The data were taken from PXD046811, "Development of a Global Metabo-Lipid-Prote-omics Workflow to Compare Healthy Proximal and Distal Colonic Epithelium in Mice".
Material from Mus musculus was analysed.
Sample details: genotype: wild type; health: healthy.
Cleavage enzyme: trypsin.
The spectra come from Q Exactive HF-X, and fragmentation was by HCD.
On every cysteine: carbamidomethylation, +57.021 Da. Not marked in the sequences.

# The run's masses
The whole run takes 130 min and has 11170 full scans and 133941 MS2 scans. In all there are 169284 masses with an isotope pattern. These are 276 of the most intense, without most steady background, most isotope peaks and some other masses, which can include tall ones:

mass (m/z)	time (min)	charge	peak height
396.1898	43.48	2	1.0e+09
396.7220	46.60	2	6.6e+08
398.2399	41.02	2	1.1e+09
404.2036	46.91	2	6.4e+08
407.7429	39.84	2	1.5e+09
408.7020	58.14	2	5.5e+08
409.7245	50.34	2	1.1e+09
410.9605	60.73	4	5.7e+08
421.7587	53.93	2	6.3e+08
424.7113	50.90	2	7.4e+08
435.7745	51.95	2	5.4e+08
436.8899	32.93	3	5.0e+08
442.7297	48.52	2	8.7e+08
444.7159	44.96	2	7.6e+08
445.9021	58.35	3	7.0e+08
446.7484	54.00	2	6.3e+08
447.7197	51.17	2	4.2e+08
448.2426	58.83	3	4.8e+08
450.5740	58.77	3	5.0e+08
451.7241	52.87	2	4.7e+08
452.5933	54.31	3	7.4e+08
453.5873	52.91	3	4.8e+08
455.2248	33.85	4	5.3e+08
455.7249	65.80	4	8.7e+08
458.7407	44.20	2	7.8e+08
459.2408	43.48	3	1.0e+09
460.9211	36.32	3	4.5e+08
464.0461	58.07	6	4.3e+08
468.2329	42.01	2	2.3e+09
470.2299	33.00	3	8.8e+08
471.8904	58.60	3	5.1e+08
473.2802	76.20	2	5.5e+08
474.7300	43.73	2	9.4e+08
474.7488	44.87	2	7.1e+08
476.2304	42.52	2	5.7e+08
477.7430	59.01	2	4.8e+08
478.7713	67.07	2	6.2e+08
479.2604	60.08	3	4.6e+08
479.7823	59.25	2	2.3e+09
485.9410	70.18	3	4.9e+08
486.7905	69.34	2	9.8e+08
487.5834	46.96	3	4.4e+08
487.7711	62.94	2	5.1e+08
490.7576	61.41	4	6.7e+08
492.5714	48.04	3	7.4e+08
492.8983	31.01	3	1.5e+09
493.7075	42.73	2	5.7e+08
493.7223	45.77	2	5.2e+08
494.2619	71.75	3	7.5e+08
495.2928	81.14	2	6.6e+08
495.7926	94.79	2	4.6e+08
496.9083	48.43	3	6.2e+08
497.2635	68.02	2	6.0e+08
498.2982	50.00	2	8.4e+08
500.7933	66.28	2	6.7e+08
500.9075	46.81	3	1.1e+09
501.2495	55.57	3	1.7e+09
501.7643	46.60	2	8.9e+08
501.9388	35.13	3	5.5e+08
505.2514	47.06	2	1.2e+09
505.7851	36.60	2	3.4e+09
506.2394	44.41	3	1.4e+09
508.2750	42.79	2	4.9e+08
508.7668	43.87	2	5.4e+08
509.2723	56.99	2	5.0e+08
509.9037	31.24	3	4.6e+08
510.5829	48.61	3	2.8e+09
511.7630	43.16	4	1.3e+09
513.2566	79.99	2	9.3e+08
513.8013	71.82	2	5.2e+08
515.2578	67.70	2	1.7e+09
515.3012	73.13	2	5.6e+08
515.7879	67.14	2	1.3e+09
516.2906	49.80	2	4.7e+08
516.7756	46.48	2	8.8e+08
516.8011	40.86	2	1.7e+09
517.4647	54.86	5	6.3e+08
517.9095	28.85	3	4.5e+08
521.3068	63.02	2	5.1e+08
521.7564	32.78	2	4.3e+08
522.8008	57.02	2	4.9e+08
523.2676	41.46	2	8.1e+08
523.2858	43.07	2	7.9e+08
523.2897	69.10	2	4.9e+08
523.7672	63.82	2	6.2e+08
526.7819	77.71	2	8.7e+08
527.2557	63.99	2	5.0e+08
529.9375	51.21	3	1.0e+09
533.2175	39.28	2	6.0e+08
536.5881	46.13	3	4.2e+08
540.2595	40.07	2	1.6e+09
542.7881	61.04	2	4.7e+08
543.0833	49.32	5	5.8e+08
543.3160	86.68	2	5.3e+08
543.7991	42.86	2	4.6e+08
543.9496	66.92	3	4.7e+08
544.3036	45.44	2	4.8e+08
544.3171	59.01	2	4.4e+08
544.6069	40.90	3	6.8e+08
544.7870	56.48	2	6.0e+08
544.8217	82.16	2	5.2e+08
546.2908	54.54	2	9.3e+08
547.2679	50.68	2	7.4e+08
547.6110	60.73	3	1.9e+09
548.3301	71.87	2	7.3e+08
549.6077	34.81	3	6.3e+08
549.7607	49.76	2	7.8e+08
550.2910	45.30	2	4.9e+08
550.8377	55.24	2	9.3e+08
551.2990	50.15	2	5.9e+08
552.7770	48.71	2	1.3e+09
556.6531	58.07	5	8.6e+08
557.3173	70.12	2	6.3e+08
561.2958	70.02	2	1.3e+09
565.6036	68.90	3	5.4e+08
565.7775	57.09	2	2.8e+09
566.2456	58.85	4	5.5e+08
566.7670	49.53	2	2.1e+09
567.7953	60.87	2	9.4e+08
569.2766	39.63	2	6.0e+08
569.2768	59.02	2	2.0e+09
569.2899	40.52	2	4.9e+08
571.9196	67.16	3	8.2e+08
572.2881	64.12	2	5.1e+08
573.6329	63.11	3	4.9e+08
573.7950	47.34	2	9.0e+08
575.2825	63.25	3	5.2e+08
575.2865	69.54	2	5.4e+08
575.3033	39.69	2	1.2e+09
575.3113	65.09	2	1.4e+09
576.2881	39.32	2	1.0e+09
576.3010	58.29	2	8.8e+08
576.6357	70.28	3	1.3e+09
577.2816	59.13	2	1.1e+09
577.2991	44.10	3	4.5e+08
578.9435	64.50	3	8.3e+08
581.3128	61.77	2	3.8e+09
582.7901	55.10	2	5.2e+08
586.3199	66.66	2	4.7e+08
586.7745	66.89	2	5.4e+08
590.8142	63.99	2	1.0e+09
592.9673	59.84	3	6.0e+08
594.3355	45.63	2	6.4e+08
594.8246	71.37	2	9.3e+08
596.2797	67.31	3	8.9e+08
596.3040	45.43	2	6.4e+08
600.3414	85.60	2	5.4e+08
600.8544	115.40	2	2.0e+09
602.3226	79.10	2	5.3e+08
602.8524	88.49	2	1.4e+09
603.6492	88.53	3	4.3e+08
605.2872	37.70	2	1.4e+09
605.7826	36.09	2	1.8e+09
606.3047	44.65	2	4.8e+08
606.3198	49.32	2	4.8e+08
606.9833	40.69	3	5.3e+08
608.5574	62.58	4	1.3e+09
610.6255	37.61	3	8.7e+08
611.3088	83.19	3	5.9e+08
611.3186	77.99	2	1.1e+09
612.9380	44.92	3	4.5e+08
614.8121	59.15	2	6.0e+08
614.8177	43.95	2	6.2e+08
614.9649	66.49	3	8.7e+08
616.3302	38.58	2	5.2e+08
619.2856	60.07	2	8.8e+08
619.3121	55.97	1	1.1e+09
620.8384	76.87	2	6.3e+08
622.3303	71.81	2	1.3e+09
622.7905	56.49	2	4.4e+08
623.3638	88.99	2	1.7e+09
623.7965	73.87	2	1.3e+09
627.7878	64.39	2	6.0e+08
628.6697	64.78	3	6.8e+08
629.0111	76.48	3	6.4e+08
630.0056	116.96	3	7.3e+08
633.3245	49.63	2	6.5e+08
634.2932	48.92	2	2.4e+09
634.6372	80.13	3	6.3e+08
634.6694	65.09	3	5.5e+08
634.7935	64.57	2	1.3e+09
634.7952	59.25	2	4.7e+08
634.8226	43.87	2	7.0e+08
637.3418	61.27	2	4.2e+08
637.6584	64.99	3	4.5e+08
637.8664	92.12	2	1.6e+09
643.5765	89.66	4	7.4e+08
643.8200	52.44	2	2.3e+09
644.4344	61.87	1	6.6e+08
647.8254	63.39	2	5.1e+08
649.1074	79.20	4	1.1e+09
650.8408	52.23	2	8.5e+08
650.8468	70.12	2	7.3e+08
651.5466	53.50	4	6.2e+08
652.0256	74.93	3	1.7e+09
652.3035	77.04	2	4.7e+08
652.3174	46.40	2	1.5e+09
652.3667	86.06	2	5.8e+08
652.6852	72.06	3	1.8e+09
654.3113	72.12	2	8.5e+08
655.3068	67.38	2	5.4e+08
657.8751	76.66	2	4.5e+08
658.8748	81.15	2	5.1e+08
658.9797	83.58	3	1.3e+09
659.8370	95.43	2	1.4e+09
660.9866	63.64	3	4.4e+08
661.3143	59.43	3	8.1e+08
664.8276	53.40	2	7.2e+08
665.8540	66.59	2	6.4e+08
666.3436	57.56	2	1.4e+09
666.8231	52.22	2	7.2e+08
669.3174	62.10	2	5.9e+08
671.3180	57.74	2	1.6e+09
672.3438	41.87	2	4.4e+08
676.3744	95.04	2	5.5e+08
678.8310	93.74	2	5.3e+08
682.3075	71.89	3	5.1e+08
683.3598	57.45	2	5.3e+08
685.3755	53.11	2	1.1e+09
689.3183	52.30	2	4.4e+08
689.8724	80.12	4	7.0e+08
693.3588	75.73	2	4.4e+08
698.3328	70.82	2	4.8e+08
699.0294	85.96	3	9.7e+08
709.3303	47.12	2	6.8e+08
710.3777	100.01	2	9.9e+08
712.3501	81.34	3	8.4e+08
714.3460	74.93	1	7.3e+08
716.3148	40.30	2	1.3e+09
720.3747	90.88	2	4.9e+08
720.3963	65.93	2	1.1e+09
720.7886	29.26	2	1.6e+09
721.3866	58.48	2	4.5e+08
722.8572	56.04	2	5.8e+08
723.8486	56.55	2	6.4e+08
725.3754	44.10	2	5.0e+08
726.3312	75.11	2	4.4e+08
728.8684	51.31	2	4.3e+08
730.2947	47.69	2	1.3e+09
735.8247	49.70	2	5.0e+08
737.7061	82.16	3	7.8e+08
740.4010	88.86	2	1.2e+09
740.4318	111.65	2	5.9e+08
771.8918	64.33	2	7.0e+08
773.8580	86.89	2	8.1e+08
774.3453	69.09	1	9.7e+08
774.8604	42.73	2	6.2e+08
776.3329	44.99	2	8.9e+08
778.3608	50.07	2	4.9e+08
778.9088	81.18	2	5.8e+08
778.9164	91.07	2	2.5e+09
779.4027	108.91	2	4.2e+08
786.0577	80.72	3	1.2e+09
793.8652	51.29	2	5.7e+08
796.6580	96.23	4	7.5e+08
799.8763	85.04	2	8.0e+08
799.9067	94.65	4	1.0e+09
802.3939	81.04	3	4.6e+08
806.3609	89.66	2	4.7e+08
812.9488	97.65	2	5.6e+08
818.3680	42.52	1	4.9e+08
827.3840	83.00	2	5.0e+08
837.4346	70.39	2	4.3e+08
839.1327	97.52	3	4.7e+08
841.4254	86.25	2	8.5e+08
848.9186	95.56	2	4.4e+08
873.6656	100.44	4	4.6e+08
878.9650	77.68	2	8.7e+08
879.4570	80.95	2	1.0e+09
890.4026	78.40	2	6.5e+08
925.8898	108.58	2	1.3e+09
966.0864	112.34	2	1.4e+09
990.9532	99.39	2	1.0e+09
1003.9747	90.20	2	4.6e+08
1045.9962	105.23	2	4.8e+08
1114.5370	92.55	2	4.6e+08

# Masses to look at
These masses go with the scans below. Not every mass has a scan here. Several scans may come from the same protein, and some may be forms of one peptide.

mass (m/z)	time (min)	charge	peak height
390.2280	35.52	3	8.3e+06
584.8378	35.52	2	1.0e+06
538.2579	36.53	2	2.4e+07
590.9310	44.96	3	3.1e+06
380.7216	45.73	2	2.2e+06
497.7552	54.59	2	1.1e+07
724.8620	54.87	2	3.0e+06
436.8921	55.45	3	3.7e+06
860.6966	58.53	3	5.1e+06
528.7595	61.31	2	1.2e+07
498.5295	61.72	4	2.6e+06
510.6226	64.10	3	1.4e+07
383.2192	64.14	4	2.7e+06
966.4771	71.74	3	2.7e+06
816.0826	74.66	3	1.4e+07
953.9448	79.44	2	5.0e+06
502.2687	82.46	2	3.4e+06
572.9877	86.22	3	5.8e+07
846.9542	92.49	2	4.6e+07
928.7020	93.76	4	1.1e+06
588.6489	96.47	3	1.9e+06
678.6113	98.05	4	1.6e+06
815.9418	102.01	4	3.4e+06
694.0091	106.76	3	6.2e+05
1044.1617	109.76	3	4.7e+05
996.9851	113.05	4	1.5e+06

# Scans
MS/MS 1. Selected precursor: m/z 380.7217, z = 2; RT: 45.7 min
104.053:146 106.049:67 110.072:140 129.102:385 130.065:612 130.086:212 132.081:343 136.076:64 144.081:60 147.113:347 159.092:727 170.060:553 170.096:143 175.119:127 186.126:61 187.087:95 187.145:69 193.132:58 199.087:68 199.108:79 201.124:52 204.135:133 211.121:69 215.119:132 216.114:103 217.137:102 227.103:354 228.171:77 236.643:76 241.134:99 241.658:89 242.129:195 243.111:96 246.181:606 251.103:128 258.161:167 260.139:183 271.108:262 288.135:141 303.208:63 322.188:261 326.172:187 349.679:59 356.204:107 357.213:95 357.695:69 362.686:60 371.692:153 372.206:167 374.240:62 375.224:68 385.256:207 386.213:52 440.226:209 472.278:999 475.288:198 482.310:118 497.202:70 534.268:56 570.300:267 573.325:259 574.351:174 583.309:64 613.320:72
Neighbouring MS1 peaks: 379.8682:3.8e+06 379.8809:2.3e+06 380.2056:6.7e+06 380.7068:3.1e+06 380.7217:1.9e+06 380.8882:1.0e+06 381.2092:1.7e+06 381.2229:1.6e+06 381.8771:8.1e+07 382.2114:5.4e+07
Peaks accounted for: immonium W = 159.092; y1-H2O = 129.102; y1 = 147.113; y1-NH3 = 130.086; b4-H2O = 440.226; y5 = 475.288; y6 = 574.351; a2 = 258.161; parent-NH3²⁺ = 372.206; y2 = 204.135; y4-NH3 = 357.213; y4 = 374.240; y2-H2O = 186.126
Best hit: WVTAVGK
Conf.: near certain, 99%
Protein: Prostaglandin E synthase 2 (Ptges2, Q8BWM0)

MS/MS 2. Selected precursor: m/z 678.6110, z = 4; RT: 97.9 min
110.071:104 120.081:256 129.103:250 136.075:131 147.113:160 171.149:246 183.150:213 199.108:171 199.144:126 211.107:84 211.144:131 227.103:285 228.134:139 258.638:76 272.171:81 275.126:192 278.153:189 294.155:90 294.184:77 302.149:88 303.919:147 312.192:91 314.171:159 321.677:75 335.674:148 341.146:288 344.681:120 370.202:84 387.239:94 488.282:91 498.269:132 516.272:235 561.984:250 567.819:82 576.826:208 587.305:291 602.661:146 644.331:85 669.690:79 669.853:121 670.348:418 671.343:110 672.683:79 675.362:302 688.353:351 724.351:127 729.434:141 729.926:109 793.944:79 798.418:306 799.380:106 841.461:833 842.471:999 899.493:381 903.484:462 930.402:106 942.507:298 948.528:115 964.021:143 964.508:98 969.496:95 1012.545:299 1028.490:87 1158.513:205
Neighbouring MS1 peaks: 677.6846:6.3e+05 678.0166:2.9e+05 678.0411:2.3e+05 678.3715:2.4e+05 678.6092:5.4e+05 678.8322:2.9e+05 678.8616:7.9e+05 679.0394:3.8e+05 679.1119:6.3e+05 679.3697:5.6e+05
Peaks accounted for: y14²⁺ = 842.471; b7-H2O = 670.348; y15²⁺ = 899.493; b7 = 688.353; y17³⁺ = 675.362; y17²⁺ = 1012.545; b6 = 587.305; PEN internal = 341.146; PE internal = 227.103; y1-H2O = 129.103; y14³⁺ = 561.984; b5 = 516.272; b2 = 275.126; y2 = 278.153; TP internal = 199.108; y1 = 147.113; ELA internal = 314.171; b7-H2O²⁺ = 335.674; y16²⁺ = 964.021; b7²⁺ = 344.681; immonium H = 110.071; b6²⁺ = 294.155; b10 = 1028.490; b3-H2O = 370.202; y13²⁺ = 793.944; b5²⁺ = 258.638
Best hit: HHLGAATPENPEIELLRLELAEMK
Conf.: very likely, 90%
Protein: c-Myc-binding protein (Mycbp, Q9EQS3)

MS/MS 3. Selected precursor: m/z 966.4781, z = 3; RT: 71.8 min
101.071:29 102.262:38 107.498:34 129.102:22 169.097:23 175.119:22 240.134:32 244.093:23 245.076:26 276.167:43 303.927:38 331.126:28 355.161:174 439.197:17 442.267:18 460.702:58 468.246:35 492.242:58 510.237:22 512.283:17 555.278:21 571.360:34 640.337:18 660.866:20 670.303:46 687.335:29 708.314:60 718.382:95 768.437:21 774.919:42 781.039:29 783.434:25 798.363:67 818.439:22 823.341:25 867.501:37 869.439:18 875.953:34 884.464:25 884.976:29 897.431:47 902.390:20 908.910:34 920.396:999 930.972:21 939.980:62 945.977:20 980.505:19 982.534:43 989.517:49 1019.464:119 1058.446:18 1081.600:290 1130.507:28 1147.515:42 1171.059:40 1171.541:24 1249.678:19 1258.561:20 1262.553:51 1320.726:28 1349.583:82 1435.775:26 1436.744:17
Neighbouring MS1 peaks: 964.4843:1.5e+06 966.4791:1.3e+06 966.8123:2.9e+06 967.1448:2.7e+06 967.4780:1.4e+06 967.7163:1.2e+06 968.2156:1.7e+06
Peaks accounted for: y8 = 920.396; b11 = 1081.600; PAAD internal = 355.161; y9 = 1019.464; b15²⁺ = 718.382; y12 = 1349.583; b19²⁺ = 939.980; y6 = 708.314; y4 = 492.242; y8²⁺ = 460.702; y11 = 1262.553; b20²⁺ = 989.517; b10 = 982.534; y2 = 276.167; b16²⁺ = 774.919; y10 = 1147.515; b9 = 867.501; PAADL internal = 468.246; b18²⁺ = 875.953; y17²⁺ = 908.910; PAA internal = 240.134; immonium Q = 101.071; b14 = 1320.726; SDQ internal = 331.126; y10-NH3 = 1130.507; y7 = 823.341; PA internal = 169.097; DQ internal = 244.093; b17²⁺ = 818.439; y1 = 175.119; y9²⁺ = 510.237; b19-H2O²⁺ = 930.972; b8 = 768.437; PAADLS internal = 555.278; y8-H2O = 902.390; b14²⁺ = 660.866; b20-H2O²⁺ = 980.505; b7 = 640.337; KVDV internal = 442.267; b6 = 512.283
Best hit: LGQGGVQKVDVPAADLSDQVPDTDSETR
Conf.: near certain, 99%
Protein: Complement C3 (C3, P01027)

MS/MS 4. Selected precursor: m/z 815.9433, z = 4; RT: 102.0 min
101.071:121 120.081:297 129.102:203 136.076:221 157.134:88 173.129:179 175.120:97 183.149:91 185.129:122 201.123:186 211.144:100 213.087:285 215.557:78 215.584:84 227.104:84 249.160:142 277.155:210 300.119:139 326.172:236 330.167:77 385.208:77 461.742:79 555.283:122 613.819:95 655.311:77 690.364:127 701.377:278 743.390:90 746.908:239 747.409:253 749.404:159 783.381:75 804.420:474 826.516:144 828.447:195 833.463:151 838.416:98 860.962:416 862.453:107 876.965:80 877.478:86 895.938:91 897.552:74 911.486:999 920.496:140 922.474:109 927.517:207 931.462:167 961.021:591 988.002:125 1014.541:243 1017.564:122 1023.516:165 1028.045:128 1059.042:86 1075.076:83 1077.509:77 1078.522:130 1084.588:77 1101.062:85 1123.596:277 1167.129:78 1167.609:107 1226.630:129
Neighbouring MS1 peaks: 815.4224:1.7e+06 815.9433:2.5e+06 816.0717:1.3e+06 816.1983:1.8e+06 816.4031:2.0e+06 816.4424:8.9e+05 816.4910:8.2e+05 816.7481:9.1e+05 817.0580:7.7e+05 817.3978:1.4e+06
Peaks accounted for: none made
Best hit: no reliable match

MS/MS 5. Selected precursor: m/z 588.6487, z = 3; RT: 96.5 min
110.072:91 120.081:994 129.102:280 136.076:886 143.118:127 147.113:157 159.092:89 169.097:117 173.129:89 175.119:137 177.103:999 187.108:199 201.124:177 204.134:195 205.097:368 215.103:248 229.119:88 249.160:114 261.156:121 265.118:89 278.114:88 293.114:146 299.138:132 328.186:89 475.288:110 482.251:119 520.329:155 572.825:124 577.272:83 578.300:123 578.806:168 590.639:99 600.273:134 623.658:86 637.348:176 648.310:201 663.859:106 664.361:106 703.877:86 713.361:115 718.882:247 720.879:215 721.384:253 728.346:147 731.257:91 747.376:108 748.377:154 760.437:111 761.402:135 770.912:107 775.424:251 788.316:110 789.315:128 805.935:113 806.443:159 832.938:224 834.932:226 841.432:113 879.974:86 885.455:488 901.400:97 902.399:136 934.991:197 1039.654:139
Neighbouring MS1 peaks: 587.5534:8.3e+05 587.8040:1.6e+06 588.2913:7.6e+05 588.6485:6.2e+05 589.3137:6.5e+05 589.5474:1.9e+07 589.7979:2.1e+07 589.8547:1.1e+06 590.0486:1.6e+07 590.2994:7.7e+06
Relative to scan 1, the neutral mass is about 1003.50 Da heavier. Shared peaks include that scan's y1, y2 and y5.
Peaks accounted for: immonium Y = 136.076; y1-H2O = 129.102; y14²⁺ = 775.424; b2 = 215.103; y13²⁺ = 718.882; y15²⁺ = 832.938; a2 = 187.108; y2 = 204.134; y12²⁺ = 637.348; y1 = 147.113; y11²⁺ = 572.825; y7 = 760.437; y5 = 475.288; b3 = 328.186; immonium W = 159.092
Best hit: VDLYEAANKWVTAVGK
Conf.: near certain, 99%
Protein: Prostaglandin E synthase 2 (Ptges2, Q8BWM0)
Likely also present: GRWPGSSLYYEVEILSHDNK (4+), giving y2 = 261.156; y5 = 600.273; y6 = 713.361; b7 = 728.346; b8 = 841.432

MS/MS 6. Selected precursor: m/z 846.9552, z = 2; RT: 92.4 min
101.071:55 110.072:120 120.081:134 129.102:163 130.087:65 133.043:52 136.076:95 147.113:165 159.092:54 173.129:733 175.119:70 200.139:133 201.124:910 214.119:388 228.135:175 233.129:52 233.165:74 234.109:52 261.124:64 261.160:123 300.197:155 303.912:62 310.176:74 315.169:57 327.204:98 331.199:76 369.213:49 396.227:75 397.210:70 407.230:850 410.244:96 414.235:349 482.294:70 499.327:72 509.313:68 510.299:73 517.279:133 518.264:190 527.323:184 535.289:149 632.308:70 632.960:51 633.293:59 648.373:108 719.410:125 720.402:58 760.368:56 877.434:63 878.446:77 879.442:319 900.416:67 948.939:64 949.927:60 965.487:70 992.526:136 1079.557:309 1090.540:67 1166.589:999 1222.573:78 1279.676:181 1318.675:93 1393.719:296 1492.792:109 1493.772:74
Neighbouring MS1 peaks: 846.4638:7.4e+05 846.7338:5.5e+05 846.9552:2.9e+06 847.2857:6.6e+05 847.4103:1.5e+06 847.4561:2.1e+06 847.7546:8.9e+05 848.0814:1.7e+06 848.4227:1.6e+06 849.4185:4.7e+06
Peaks accounted for: y10 = 1166.589; b2 = 201.124; y3 = 407.230; a2 = 173.129; VN internal = 214.119; b4 = 414.235; y7 = 879.442; y9 = 1079.557; y12 = 1393.719; y4-NH3 = 518.264; b5 = 527.323; y11 = 1279.676; NI internal = 228.135; y1 = 147.113; y1-H2O = 129.102; y4 = 535.289; y8 = 992.526; y4-H2O = 517.279; NI-CO internal = 200.139; y6 = 719.410; y13 = 1492.792; y5 = 648.373; VNI internal = 327.204; immonium Y = 136.076; b4-H2O = 396.227; y2 = 310.176; b5-NH3 = 510.299; a5 = 499.327; b4-NH3 = 397.210; b5-H2O = 509.313; y1-NH3 = 130.087; PY internal = 261.124; NIS internal = 315.169; immonium Q = 101.071; immonium C(cam) = 133.043; PY-CO internal = 233.129
Best hit: TVVNISSLCALQPYK
Conf.: near certain, 99%
Protein: Sepiapterin reductase (Spr, Q64105)

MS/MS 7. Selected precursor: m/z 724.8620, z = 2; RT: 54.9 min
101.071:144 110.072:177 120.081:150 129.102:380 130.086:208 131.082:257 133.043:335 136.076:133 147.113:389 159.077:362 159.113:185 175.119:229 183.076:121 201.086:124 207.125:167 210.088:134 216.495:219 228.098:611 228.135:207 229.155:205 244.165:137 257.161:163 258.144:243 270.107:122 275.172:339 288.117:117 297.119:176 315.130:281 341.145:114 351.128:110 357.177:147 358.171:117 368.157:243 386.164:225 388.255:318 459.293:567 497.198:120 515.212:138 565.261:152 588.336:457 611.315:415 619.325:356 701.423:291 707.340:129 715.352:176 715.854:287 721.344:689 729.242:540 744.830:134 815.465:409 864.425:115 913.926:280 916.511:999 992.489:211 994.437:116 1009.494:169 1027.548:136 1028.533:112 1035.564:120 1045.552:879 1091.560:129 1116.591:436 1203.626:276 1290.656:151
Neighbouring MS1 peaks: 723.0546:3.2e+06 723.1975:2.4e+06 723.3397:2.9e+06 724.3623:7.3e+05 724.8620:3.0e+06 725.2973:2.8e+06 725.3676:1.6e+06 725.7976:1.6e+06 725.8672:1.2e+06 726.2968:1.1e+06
Peaks accounted for: y8 = 916.511; y9 = 1045.552; b3-H2O = 228.098; y4 = 459.293; y5 = 588.336; y10 = 1116.591; y7 = 815.465; y1 = 147.113; y1-H2O = 129.102; b2 = 159.077; y2 = 275.172; y3 = 388.255; y6 = 701.423; parent-H2O²⁺ = 715.854; b4-H2O = 315.130; y11 = 1203.626; a2 = 131.082; y2-NH3 = 258.144; b5-H2O = 386.164; y1-NH3 = 130.086; NL internal = 228.135; y2-H2O = 257.161; y12 = 1290.656; NLE internal = 357.177; immonium Q = 101.071; b6-H2O = 515.212; y9-H2O = 1027.548; AE internal = 201.086; SAE-H2O internal = 270.107; AE-H2O internal = 183.076; SAE internal = 288.117; y9-NH3 = 1028.533
Best hit: GTSSAETNLEALQK
Conf.: near certain, 99%
Protein: Dual specificity mitogen-activated protein kinase kinase 1 (Map2k1, P31938)

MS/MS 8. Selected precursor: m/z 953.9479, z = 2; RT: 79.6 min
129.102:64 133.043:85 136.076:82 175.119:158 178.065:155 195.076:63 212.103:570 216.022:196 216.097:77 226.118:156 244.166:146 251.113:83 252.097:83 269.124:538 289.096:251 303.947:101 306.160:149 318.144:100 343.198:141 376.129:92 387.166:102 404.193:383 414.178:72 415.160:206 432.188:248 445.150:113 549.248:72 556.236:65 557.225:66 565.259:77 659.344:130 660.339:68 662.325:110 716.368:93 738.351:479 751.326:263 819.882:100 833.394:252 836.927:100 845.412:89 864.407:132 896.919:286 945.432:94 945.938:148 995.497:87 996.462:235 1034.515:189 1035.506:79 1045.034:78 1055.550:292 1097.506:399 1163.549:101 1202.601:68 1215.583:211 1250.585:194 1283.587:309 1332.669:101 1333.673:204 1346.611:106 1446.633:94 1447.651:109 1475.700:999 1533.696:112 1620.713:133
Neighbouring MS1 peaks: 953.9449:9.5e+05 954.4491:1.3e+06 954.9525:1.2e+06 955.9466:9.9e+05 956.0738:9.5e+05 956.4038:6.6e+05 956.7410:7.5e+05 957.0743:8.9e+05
Peaks accounted for: y13 = 1475.700; b2 = 212.103; b3 = 269.124; y13²⁺ = 738.351; a4 = 404.193; y16²⁺ = 896.919; y6 = 751.326; b4 = 432.188; b4-NH3 = 415.160; y11 = 1250.585; y9 = 1034.515; y1 = 175.119; PQ internal = 226.118; parent-NH3²⁺ isotope = 945.938; y7 = 864.407; y10 = 1163.549; y14²⁺ = 819.882; PGY internal = 318.144; parent-NH3²⁺ = 945.432; immonium C(cam) = 133.043; b3-NH3 = 252.097; b3-H2O = 251.113; immonium Y = 136.076; y4 = 565.259; QS internal = 216.097; b4-H2O = 414.178; b2-NH3 = 195.076
Best hit: NPGYPQSEGLLGECMVR
Conf.: near certain, 99%
Protein: Endophilin-A2 (Sh3gl1, Q62419)
Likely also present: CQSSYWTYGNIQDMR (2+), giving b2 = 289.096; y2 = 306.160; b3 = 376.129; y4 = 549.248; y5 = 662.325; y7 = 833.394; y8 = 996.462; y9 = 1097.506; y10 = 1283.587; y13 = 1620.713

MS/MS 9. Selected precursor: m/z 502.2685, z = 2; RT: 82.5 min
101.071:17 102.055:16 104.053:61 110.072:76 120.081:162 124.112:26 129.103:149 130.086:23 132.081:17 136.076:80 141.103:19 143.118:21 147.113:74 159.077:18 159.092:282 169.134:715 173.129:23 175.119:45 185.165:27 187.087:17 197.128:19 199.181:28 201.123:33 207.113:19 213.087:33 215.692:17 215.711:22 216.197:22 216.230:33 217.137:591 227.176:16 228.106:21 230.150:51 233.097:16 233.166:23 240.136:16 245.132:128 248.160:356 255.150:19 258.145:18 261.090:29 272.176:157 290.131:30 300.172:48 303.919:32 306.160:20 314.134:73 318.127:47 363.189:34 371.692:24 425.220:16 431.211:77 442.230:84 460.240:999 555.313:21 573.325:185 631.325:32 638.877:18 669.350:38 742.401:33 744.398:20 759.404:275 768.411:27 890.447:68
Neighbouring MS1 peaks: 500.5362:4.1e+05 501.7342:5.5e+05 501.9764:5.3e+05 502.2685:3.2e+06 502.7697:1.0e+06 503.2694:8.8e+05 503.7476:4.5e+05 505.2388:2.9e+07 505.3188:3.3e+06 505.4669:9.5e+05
Peaks accounted for: y4 = 460.240; a2 = 217.137; y2 = 248.160; immonium W = 159.092; y6 = 759.404; y5 = 573.325; WI-CO internal = 272.176; y1-H2O = 129.103; b2 = 245.132; y4-H2O = 442.230; b3 = 431.211; y1 = 147.113; PDT internal = 314.134; y7 = 890.447; immonium M = 104.053; y2-H2O = 230.150; WI internal = 300.172; MW internal = 318.127; y3 = 363.189; PD internal = 213.087; MW-CO internal = 290.131; y6-NH3²⁺ = 371.692; y1-NH3 = 130.086; y5-H2O = 555.313
Best hit: LMWIPDTK
Conf.: near certain, 99%
Protein: DDB1- and CUL4-associated factor 7 (Dcaf7, P61963)

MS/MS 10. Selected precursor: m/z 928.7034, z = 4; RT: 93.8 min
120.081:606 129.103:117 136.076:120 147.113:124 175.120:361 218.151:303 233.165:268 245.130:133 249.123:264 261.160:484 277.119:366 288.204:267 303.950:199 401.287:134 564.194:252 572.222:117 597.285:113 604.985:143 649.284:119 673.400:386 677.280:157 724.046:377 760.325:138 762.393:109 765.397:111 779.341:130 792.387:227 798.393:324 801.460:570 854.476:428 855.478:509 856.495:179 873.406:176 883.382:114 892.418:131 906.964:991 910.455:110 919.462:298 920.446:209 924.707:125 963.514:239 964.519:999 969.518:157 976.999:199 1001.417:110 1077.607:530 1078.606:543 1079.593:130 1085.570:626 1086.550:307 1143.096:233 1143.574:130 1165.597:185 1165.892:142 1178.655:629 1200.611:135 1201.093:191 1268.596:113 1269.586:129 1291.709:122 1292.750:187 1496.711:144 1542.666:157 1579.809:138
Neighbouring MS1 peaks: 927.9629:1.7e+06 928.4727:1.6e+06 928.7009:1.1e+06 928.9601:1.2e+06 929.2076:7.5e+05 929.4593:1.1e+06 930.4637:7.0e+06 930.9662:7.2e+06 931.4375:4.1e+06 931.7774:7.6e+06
Peaks accounted for: y15²⁺ = 906.964; y18²⁺ = 1085.570; immonium F = 120.081; y18³⁺ = 724.046; y2 = 218.151; y16²⁺ = 963.514; y19²⁺ = 1143.096; b7 = 792.387; b8 = 920.446; b14 = 1542.666; y15³⁺ = 604.985; y20²⁺ = 1200.611; y1 = 147.113; y1-H2O = 129.103; b11-H2O²⁺ = 597.285; y13²⁺ = 765.397; y19³⁺ = 762.393
Best hit: ANCPHIVQFGSTDDPFLPWKEQQEVADRLDAK
Conf.: very likely, 90%
Protein: Serine hydrolase RBBP9 (Rbbp9, O88851)
Likely also present: FEDGDLTLYQSNAILR (2+), giving y1 = 175.120; b2 = 277.119; y2 = 288.204; y3 = 401.287; b5 = 564.194; y6 = 673.400; b6 = 677.280; y7 = 801.460; y8 = 964.519; y9 = 1077.607; y10 = 1178.655

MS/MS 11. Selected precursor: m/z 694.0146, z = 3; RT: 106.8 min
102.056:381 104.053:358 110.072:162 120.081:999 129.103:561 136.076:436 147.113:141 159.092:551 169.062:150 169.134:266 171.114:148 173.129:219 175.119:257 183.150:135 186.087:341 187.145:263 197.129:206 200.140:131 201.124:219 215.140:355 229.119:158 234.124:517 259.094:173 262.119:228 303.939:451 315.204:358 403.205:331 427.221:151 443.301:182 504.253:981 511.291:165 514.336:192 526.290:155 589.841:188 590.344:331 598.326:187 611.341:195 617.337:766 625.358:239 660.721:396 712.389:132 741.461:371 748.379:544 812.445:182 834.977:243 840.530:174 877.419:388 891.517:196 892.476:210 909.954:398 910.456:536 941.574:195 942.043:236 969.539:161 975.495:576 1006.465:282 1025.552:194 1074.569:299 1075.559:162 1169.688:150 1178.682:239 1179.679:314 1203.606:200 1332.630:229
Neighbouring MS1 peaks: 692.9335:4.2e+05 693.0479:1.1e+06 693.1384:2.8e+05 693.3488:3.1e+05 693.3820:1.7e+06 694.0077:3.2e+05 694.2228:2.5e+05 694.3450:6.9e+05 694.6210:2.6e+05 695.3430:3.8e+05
Peaks accounted for: immonium F = 120.081; y4 = 504.253; y5 = 617.337; b8 = 975.495; y6 = 748.379; y15²⁺ isotope = 910.456; a2 = 234.124; y15²⁺ = 909.954; y7 = 877.419; immonium E = 102.056; immonium M = 104.053; y3 = 403.205; b9 = 1074.569; y8 = 1006.465; y1 = 175.119; b2 = 262.119; b10 = 1203.606
Best hit: NFSLRIDEVEEMLTNNR
Conf.: very likely, 90%
Protein: NADH dehydrogenase [ubiquinone] iron-sulfur protein 2, mitochondrial (Ndufs2, Q91WD5)

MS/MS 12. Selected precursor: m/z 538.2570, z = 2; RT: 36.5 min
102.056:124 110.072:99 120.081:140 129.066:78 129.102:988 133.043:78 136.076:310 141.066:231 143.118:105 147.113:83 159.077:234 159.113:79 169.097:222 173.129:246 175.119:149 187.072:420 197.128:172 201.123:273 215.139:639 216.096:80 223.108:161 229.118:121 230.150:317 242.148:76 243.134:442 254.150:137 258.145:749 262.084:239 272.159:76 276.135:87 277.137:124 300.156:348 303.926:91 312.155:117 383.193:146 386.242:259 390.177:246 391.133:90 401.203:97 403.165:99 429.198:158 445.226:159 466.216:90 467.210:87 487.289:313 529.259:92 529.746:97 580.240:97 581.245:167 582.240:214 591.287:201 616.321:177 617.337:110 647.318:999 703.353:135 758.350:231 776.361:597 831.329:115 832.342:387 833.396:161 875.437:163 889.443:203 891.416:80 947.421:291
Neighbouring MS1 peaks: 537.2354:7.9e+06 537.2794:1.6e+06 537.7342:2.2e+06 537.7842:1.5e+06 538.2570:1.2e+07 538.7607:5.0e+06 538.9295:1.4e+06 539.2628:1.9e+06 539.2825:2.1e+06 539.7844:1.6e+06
Peaks accounted for: y6 = 647.318; y3 = 258.145; y7 = 776.361; b2 = 187.072; b3 = 300.156; y5 = 487.289; y4 = 386.242; a2 = 159.077; y7-H2O = 758.350; y8 = 889.443; y8²⁺ = 445.226; b4 = 429.198; immonium E = 102.056; LEC internal = 403.165; parent-NH3²⁺ = 529.746; a4 = 401.203; immonium C(cam) = 133.043; a3 = 272.159
Best hit: ADLECTKPAA
Conf.: near certain, 99%
Protein: Complement C3 (C3, P01027)

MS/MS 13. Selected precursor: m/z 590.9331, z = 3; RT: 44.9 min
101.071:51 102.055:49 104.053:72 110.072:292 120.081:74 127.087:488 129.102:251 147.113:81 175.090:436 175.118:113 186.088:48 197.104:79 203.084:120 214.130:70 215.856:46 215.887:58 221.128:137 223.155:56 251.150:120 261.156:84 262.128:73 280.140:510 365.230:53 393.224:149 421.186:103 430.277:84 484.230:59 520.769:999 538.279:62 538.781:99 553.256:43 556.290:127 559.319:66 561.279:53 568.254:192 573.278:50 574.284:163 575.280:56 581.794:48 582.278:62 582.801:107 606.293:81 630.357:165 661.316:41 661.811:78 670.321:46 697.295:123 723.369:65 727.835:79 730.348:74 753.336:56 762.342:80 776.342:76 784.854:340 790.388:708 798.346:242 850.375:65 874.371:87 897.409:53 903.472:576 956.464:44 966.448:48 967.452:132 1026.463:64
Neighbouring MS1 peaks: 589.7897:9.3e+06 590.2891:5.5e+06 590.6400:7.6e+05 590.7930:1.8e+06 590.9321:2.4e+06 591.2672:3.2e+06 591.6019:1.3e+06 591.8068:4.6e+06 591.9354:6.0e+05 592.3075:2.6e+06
Peaks accounted for: a2 = 175.090; y13²⁺ = 784.854; y1-H2O = 129.102; y6 = 798.346; y4 = 568.254; y5 = 697.295; b2 = 203.084; y3 = 421.186; b8 = 874.371; y2 = 261.156; y1 = 147.113; y10²⁺ = 606.293; y12²⁺ = 727.835; y11-NH3²⁺ = 661.811; y13-NH3²⁺ = 776.342; immonium F = 120.081; immonium M = 104.053; y14²⁺ = 850.375; y8 = 1026.463; y7 = 897.409; immonium Q = 101.071; immonium E = 102.055; y11²⁺ = 670.321; y11-H2O²⁺ = 661.316
Best hit: AMNDQGKEVTEFCNK
Conf.: near certain, 99%
Protein: Prostaglandin E synthase 2 (Ptges2, Q8BWM0)
Likely also present: AAHLCAEAALR (2+), giving y1 = 175.118; b3 = 280.140; b4 = 393.224; y4 = 430.277; b5 = 553.256; y5 = 559.319; y6 = 630.357; b7 = 753.336; y7 = 790.388; y8 = 903.472

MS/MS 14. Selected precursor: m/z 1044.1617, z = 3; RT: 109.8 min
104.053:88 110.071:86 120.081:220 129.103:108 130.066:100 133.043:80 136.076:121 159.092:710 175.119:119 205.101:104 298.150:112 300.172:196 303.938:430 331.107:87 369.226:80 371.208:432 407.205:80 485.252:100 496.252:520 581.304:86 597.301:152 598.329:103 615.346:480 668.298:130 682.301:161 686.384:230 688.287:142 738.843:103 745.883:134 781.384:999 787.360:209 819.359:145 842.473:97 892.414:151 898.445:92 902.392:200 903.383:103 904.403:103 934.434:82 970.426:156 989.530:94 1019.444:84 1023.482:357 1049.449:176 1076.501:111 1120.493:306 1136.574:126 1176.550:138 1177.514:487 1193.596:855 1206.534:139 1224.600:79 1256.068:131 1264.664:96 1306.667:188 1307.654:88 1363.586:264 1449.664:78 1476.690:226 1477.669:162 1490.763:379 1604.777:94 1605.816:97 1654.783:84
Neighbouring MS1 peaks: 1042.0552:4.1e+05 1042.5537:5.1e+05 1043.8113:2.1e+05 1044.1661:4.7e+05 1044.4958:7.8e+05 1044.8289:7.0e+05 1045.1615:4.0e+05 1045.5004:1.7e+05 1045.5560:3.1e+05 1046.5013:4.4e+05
Peaks accounted for: y8 = 781.384; y12 = 1193.596; immonium W = 159.092; y5 = 496.252; b11 = 1177.514; y10 = 1023.482; b10 = 1120.493; b12 = 1363.586; b13 = 1476.690; immonium F = 120.081; b7 = 787.360; b8 = 902.392; WL internal = 300.172; y13 = 1306.667; b9 = 1049.449; b12²⁺ = 682.301; y6 = 597.301; y9-NH3 = 892.414; b6 = 688.287; y12-NH3 = 1176.550; y11 = 1136.574; y3 = 298.150; b13²⁺ = 738.843; immonium H = 110.071; y16 = 1654.783; PTHA internal = 407.205; immonium C(cam) = 133.043
Best hit: RSDAEEVDFAGWLCSTIGLNQPSTPTHAA
Conf.: near certain, 99%
Protein: Dual specificity mitogen-activated protein kinase kinase 1 (Map2k1, P31938)

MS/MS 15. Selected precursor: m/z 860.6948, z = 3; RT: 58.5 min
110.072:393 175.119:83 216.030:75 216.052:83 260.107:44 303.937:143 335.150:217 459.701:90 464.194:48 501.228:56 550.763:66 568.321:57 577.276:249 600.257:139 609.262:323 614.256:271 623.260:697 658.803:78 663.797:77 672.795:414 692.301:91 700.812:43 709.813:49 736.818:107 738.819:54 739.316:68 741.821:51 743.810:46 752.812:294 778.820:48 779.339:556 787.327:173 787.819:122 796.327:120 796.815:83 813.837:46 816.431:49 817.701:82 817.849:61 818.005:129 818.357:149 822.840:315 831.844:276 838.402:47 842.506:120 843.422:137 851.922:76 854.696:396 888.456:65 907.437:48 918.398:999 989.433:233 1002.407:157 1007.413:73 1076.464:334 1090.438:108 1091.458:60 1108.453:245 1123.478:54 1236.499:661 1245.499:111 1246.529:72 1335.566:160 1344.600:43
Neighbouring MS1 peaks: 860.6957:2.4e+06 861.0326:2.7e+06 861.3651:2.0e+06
Peaks accounted for: none made
Best hit: not identified

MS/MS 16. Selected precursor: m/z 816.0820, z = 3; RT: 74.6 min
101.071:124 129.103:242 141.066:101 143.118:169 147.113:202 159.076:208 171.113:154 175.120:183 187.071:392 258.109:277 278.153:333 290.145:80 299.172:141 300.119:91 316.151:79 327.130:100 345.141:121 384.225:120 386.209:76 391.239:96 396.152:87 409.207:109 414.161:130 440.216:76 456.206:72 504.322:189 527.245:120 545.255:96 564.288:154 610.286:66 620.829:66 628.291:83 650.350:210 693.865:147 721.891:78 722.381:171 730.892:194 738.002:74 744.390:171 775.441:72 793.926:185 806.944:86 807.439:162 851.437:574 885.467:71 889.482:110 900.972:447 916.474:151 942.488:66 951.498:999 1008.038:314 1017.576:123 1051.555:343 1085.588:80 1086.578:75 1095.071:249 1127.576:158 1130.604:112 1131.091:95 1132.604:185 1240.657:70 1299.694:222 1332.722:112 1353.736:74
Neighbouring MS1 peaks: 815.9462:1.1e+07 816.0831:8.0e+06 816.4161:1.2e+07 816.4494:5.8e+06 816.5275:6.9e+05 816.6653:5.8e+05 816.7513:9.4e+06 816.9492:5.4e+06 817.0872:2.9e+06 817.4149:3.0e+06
Peaks accounted for: y18²⁺ = 951.498; y16²⁺ = 851.437; y17²⁺ = 900.972; b2 = 187.071; y20²⁺ = 1051.555; y19²⁺ = 1008.038; b3 = 258.109; y21²⁺ = 1095.071; y12 = 1299.694; y12²⁺ = 650.350; a2 = 159.076; y15²⁺ = 793.926; y1 = 175.120; y14²⁺ = 744.390; y8 = 916.474; y13²⁺ = 693.865; b5-H2O = 414.161; b4 = 345.141; PASK internal = 384.225; b6-H2O = 527.245; y7²⁺ = 409.207; b4-H2O = 327.130; b6 = 545.255; b7-H2O = 628.291; y2 = 290.145; TVD internal = 316.151; y18-H2O²⁺ = 942.488
Best hit: ADASSLTVDVTSPASKVPTTVEDR
Conf.: near certain, 99%
Protein: Golgi reassembly-stacking protein 2 (Gorasp2, Q99JX3)

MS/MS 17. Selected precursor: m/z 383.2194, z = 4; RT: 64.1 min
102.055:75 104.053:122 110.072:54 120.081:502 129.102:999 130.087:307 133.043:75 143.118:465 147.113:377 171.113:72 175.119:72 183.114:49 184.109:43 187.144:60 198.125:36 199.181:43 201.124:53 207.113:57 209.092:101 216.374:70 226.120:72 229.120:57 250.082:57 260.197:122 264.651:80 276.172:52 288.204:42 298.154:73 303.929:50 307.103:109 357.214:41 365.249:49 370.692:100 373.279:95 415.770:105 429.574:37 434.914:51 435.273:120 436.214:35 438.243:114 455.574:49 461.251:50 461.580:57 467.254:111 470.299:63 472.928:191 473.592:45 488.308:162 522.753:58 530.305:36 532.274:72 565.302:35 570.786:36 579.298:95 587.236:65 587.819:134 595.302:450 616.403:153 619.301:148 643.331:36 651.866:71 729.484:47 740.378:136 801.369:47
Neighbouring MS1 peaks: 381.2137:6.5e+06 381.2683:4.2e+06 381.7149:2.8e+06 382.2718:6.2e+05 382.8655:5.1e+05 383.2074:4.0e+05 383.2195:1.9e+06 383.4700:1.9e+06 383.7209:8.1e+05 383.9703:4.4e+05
Peaks accounted for: y1-H2O = 129.102; y1 = 147.113; y1-NH3 = 130.087; y12³⁺ = 472.928; y4 = 488.308; y5 = 616.403; y10²⁺ = 587.819; y2 = 260.197; y7²⁺ = 415.770; y3 = 373.279; b10²⁺ = 579.298; y11²⁺ = 651.866; y4-H2O = 470.299; y3²⁺ = 187.144; y11³⁺ = 434.914; y6²⁺ = 365.249; b7 = 801.369; y6 = 729.484; LKD internal = 357.214; b10-NH3²⁺ = 570.786; y9²⁺ = 530.305
Best hit: LNKDNDTLKDLLK
Conf.: near certain, 99%
Protein: Golgi reassembly-stacking protein 2 (Gorasp2, Q99JX3)

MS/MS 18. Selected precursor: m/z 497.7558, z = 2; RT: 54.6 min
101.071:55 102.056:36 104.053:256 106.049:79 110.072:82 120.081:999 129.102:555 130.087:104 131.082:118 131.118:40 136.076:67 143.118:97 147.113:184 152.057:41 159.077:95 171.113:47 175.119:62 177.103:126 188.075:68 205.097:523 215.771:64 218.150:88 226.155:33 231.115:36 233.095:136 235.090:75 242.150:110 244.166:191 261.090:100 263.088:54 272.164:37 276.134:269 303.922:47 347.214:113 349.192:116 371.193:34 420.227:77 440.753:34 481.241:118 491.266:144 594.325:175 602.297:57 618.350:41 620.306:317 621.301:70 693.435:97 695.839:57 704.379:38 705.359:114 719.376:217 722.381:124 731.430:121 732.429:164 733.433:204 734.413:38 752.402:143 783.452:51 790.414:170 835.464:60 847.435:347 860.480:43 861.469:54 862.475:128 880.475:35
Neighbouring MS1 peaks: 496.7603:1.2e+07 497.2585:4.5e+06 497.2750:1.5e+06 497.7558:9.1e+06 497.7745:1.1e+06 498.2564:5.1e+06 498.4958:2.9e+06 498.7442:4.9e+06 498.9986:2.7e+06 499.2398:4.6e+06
Peaks accounted for: immonium F = 120.081; y1-H2O = 129.102; b2 = 205.097; y9 = 847.435; y6 = 620.306; b3 = 276.134; immonium M = 104.053; y7 = 719.376; y1 = 147.113; y8 = 790.414; y5 = 491.266; a2 = 177.103; y3 = 349.192; y1-NH3 = 130.087; AV-CO internal = 143.118; y2 = 218.150; y4 = 420.227; y6-H2O = 602.297; AV internal = 171.113; immonium E = 102.056; AVEA internal = 371.193
Best hit: FGAVEAAMAK
Conf.: near certain, 99%
Protein: Prostaglandin E synthase 2 (Ptges2, Q8BWM0)

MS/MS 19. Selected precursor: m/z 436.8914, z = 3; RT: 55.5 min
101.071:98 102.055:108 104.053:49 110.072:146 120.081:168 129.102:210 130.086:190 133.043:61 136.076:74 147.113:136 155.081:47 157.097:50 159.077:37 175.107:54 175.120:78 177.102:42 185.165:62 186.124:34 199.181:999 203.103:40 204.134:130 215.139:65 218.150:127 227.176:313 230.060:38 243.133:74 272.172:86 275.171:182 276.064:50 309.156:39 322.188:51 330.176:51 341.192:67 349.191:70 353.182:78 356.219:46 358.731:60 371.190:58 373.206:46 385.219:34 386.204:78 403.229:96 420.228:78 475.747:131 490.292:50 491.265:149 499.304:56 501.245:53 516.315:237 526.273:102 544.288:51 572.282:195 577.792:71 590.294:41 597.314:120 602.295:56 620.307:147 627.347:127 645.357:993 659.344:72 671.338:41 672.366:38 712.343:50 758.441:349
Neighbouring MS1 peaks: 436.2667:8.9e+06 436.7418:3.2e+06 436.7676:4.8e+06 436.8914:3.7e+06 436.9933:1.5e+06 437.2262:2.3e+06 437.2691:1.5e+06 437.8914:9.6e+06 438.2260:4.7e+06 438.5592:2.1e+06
Against scan 18, this peptide measures about 314.16 Da heavier. The peaks in common include that scan's y1, y2, y3, y4, y5 and y6. Moved by the same mass: that scan's b3 to 590.294 (b6 here).
Peaks accounted for: y1-H2O = 129.102; b6-H2O = 572.282; y1-NH3 = 130.086; immonium F = 120.081; y5 = 491.265; y6 = 620.307; y1 = 147.113; y2 = 218.150; a1 = 102.055; y4 = 420.228; y3 = 349.191; AVEA internal = 371.190; y6-H2O = 602.295; b5-H2O = 501.245; immonium M = 104.053; b6 = 590.294; a2 = 159.077
Best hit: EGKFGAVEAAMAK
Conf.: near certain, 99%
Protein: Prostaglandin E synthase 2 (Ptges2, Q8BWM0)
Likely also present: LLELQAGK (2+), giving y2 = 204.134; b2 = 227.176; y3 = 275.171; b3 = 356.219; y4 = 403.229; y5 = 516.315; y6 = 645.357; y7 = 758.441

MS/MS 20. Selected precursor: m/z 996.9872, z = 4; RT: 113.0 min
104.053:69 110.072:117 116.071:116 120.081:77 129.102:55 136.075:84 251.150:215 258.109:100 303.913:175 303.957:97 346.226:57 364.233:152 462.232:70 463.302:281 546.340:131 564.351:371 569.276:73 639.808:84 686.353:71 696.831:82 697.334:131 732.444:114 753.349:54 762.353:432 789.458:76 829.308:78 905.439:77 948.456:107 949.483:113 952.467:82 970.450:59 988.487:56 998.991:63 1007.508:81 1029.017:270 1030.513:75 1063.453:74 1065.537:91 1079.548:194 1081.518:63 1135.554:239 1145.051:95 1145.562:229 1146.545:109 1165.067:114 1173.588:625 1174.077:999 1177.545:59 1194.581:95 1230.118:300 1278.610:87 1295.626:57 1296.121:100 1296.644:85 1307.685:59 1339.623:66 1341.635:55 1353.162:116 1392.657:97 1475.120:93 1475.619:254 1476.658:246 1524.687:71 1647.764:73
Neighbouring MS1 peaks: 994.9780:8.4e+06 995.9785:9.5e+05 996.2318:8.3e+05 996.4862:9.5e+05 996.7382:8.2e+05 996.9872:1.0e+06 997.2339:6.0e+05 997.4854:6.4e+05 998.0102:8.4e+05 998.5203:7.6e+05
Peaks accounted for: y20²⁺ = 1173.588; b5 = 564.351; y21²⁺ = 1230.118; b4 = 463.302; y17²⁺ = 1029.017; y11 = 1476.658; b11 = 1135.554; y19²⁺ isotope = 1145.562; b2 = 251.150; y18²⁺ = 1079.548; b3 = 364.233; b5-H2O = 546.340; immonium H = 110.072; y20-NH3²⁺ = 1165.067; b7 = 732.444; b9 = 949.483; y7 = 948.456; EQ internal = 258.109; y19²⁺ = 1145.051; immonium Y = 136.075; b8 = 789.458; y8 = 1063.453; y17³⁺ = 686.353; b14 = 1524.687; y3 = 462.232; immonium M = 104.053; y10 = 1339.623; b3-H2O = 346.226; b10-H2O = 988.487; y1-H2O = 129.102
Best hit: HLIVTPAGCGEQNM(+15.99)IGMTPTVIAVHYLDQTEQWEK selected as M+2
Conf.: near certain, 98%
Protein: Complement C3 (C3, P01027)

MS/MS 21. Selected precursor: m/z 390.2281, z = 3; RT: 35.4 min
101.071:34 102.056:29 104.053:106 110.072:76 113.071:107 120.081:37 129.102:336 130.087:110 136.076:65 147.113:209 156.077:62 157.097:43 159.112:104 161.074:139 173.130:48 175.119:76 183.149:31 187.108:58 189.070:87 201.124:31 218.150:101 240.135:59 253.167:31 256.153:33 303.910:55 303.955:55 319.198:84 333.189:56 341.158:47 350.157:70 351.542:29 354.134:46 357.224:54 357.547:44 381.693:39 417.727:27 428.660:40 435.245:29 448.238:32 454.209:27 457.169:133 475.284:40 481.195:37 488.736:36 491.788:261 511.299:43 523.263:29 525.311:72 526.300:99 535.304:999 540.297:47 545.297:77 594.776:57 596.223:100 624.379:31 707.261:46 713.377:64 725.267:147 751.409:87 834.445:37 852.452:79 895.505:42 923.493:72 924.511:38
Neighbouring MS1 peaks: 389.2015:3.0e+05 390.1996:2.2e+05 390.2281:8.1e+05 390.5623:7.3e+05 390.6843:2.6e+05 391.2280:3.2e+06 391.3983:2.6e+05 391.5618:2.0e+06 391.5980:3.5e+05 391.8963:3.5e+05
Peaks accounted for: y10²⁺ = 535.304; y1-H2O = 129.102; y9²⁺ = 491.788; y1 = 147.113; y1-NH3 = 130.087; a2 = 159.112; y2 = 218.150; y10-H2O²⁺ = 526.300; y3 = 319.198; y8-NH3 = 852.452; y5 = 545.297; y7 = 713.377; b2 = 187.108; SIR internal = 357.224; y4 = 448.238; b6 = 624.379; y2-NH3 = 201.124; immonium E = 102.056; y8²⁺ = 435.245
Best hit: VSIRPAPETAK
Conf.: near certain, 99%
Protein: Complement C3 (C3, P01027)

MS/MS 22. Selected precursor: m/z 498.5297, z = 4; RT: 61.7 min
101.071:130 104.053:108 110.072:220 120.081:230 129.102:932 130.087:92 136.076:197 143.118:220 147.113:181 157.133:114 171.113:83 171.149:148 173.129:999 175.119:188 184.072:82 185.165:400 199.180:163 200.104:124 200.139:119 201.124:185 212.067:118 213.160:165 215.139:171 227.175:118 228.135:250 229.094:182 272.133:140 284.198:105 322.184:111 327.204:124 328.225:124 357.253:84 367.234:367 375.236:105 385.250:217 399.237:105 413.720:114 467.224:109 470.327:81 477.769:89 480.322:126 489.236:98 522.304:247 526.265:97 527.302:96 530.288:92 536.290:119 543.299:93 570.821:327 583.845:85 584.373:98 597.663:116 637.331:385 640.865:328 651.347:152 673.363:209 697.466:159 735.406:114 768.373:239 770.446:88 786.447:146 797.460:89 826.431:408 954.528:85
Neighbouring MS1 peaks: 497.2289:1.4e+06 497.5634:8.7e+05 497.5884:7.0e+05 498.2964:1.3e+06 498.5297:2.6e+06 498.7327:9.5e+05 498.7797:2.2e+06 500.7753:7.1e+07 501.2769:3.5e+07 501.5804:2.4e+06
Peaks accounted for: a2 = 173.129; y1-H2O = 129.102; b4-H2O = 367.234; y11²⁺ = 570.821; b5 = 522.304; immonium H = 110.072; y7 = 673.363; b2 = 201.124; y1 = 147.113; y8 = 786.447; immonium Q = 101.071; y15³⁺ = 536.290; y17³⁺ = 597.663; y14²⁺ = 735.406; HTLD internal = 467.224; VAI internal = 284.198; y1-NH3 = 130.087
Best hit: TVAIHTLDPEKLGQGGVQK
Conf.: very likely, 90%
Protein: Complement C3 (C3, P01027)

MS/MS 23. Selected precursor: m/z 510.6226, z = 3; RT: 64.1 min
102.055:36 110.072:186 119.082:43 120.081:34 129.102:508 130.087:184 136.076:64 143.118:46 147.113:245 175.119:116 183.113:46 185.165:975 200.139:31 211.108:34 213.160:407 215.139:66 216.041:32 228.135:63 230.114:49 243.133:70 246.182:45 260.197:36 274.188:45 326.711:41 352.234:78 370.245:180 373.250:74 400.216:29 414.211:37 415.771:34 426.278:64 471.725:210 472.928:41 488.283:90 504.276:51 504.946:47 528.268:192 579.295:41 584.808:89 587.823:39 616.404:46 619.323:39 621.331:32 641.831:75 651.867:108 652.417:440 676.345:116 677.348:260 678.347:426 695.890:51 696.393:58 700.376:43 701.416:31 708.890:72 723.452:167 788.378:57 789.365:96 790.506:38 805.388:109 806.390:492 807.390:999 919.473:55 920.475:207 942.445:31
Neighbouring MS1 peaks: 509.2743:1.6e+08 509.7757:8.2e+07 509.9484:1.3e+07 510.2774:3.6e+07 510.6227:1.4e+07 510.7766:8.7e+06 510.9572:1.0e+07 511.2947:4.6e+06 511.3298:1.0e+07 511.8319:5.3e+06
Same neutral mass as scan 17, in a different charge state and at about the same time. Shared peaks include that scan's b10²⁺, y1, y2, y5, y7²⁺, y10²⁺, y11²⁺ and y12³⁺.
Peaks accounted for: y1-H2O = 129.102; y1 = 147.113; y1-NH3 = 130.087; y11²⁺ = 651.867; y12²⁺ = 708.890; b2 = 228.135; parent-NH3³⁺ = 504.946; y5 = 616.404; y12-NH3²⁺ = 700.376; y12³⁺ = 472.928; b10²⁺ = 579.295; y10²⁺ = 587.823; y2 = 260.197; b2-NH3 = 211.108; y7²⁺ = 415.771; a2 = 200.139
Best hit: LNKDNDTLKDLLK
Conf.: very likely, 90%
Protein: Golgi reassembly-stacking protein 2 (Gorasp2, Q99JX3)

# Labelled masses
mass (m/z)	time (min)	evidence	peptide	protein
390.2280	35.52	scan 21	VSIRPAPETAK	C3
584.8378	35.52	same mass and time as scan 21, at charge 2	VSIRPAPETAK	C3
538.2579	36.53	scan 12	ADLECTKPAA	C3
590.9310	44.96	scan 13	AMNDQGKEVTEFCNK	Ptges2
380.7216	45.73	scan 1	WVTAVGK	Ptges2
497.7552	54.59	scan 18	FGAVEAAMAK	Ptges2
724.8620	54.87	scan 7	GTSSAETNLEALQK	Map2k1
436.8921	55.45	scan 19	EGKFGAVEAAMAK	Ptges2
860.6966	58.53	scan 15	not assigned	-
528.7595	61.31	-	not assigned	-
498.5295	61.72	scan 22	TVAIHTLDPEKLGQGGVQK	C3
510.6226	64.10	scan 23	LNKDNDTLKDLLK	Gorasp2
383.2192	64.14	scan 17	LNKDNDTLKDLLK	Gorasp2
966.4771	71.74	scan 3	LGQGGVQKVDVPAADLSDQVPDTDSETR	C3
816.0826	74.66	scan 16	ADASSLTVDVTSPASKVPTTVEDR	Gorasp2
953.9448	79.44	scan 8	NPGYPQSEGLLGECMVR	Sh3gl1
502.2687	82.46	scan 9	LMWIPDTK	Dcaf7
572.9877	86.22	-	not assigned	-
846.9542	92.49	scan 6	TVVNISSLCALQPYK	Spr
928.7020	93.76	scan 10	ANCPHIVQFGSTDDPFLPWKEQQEVADRLDAK	Rbbp9
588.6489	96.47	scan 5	VDLYEAANKWVTAVGK	Ptges2
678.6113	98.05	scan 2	HHLGAATPENPEIELLRLELAEMK	Mycbp
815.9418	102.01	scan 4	not assigned	-
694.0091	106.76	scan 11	NFSLRIDEVEEMLTNNR	Ndufs2
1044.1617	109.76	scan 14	RSDAEEVDFAGWLCSTIGLNQPSTPTHAA	Map2k1
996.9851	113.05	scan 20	HLIVTPAGCGEQNM(+15.99)IGMTPTVIAVHYLDQTEQWEK selected as M+2	C3

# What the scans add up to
- Scans 1, 5, 13, 18 and 19: 5 peptides of Prostaglandin E synthase 2 (Ptges2, Q8BWM0). These scans cover residues 193-207, 266-278 and 304-319 of its 384 residues.
- Scans 3, 12, 20, 21 and 22: 5 peptides of Complement C3 (C3, P01027). These scans cover residues 657-666, 941-979, 1002-1036 and 1365-1375 of its 1663 residues.
- Scans 7 and 14: 2 peptides of Dual specificity mitogen-activated protein kinase kinase 1 (Map2k1, P31938). These scans cover residues 22-35 and 363-391 of its 393 residues.
- Scans 16, 17 and 23: 2 peptides of Golgi reassembly-stacking protein 2 (Gorasp2, Q99JX3). These scans cover residues 48-60 and 407-430 of its 451 residues.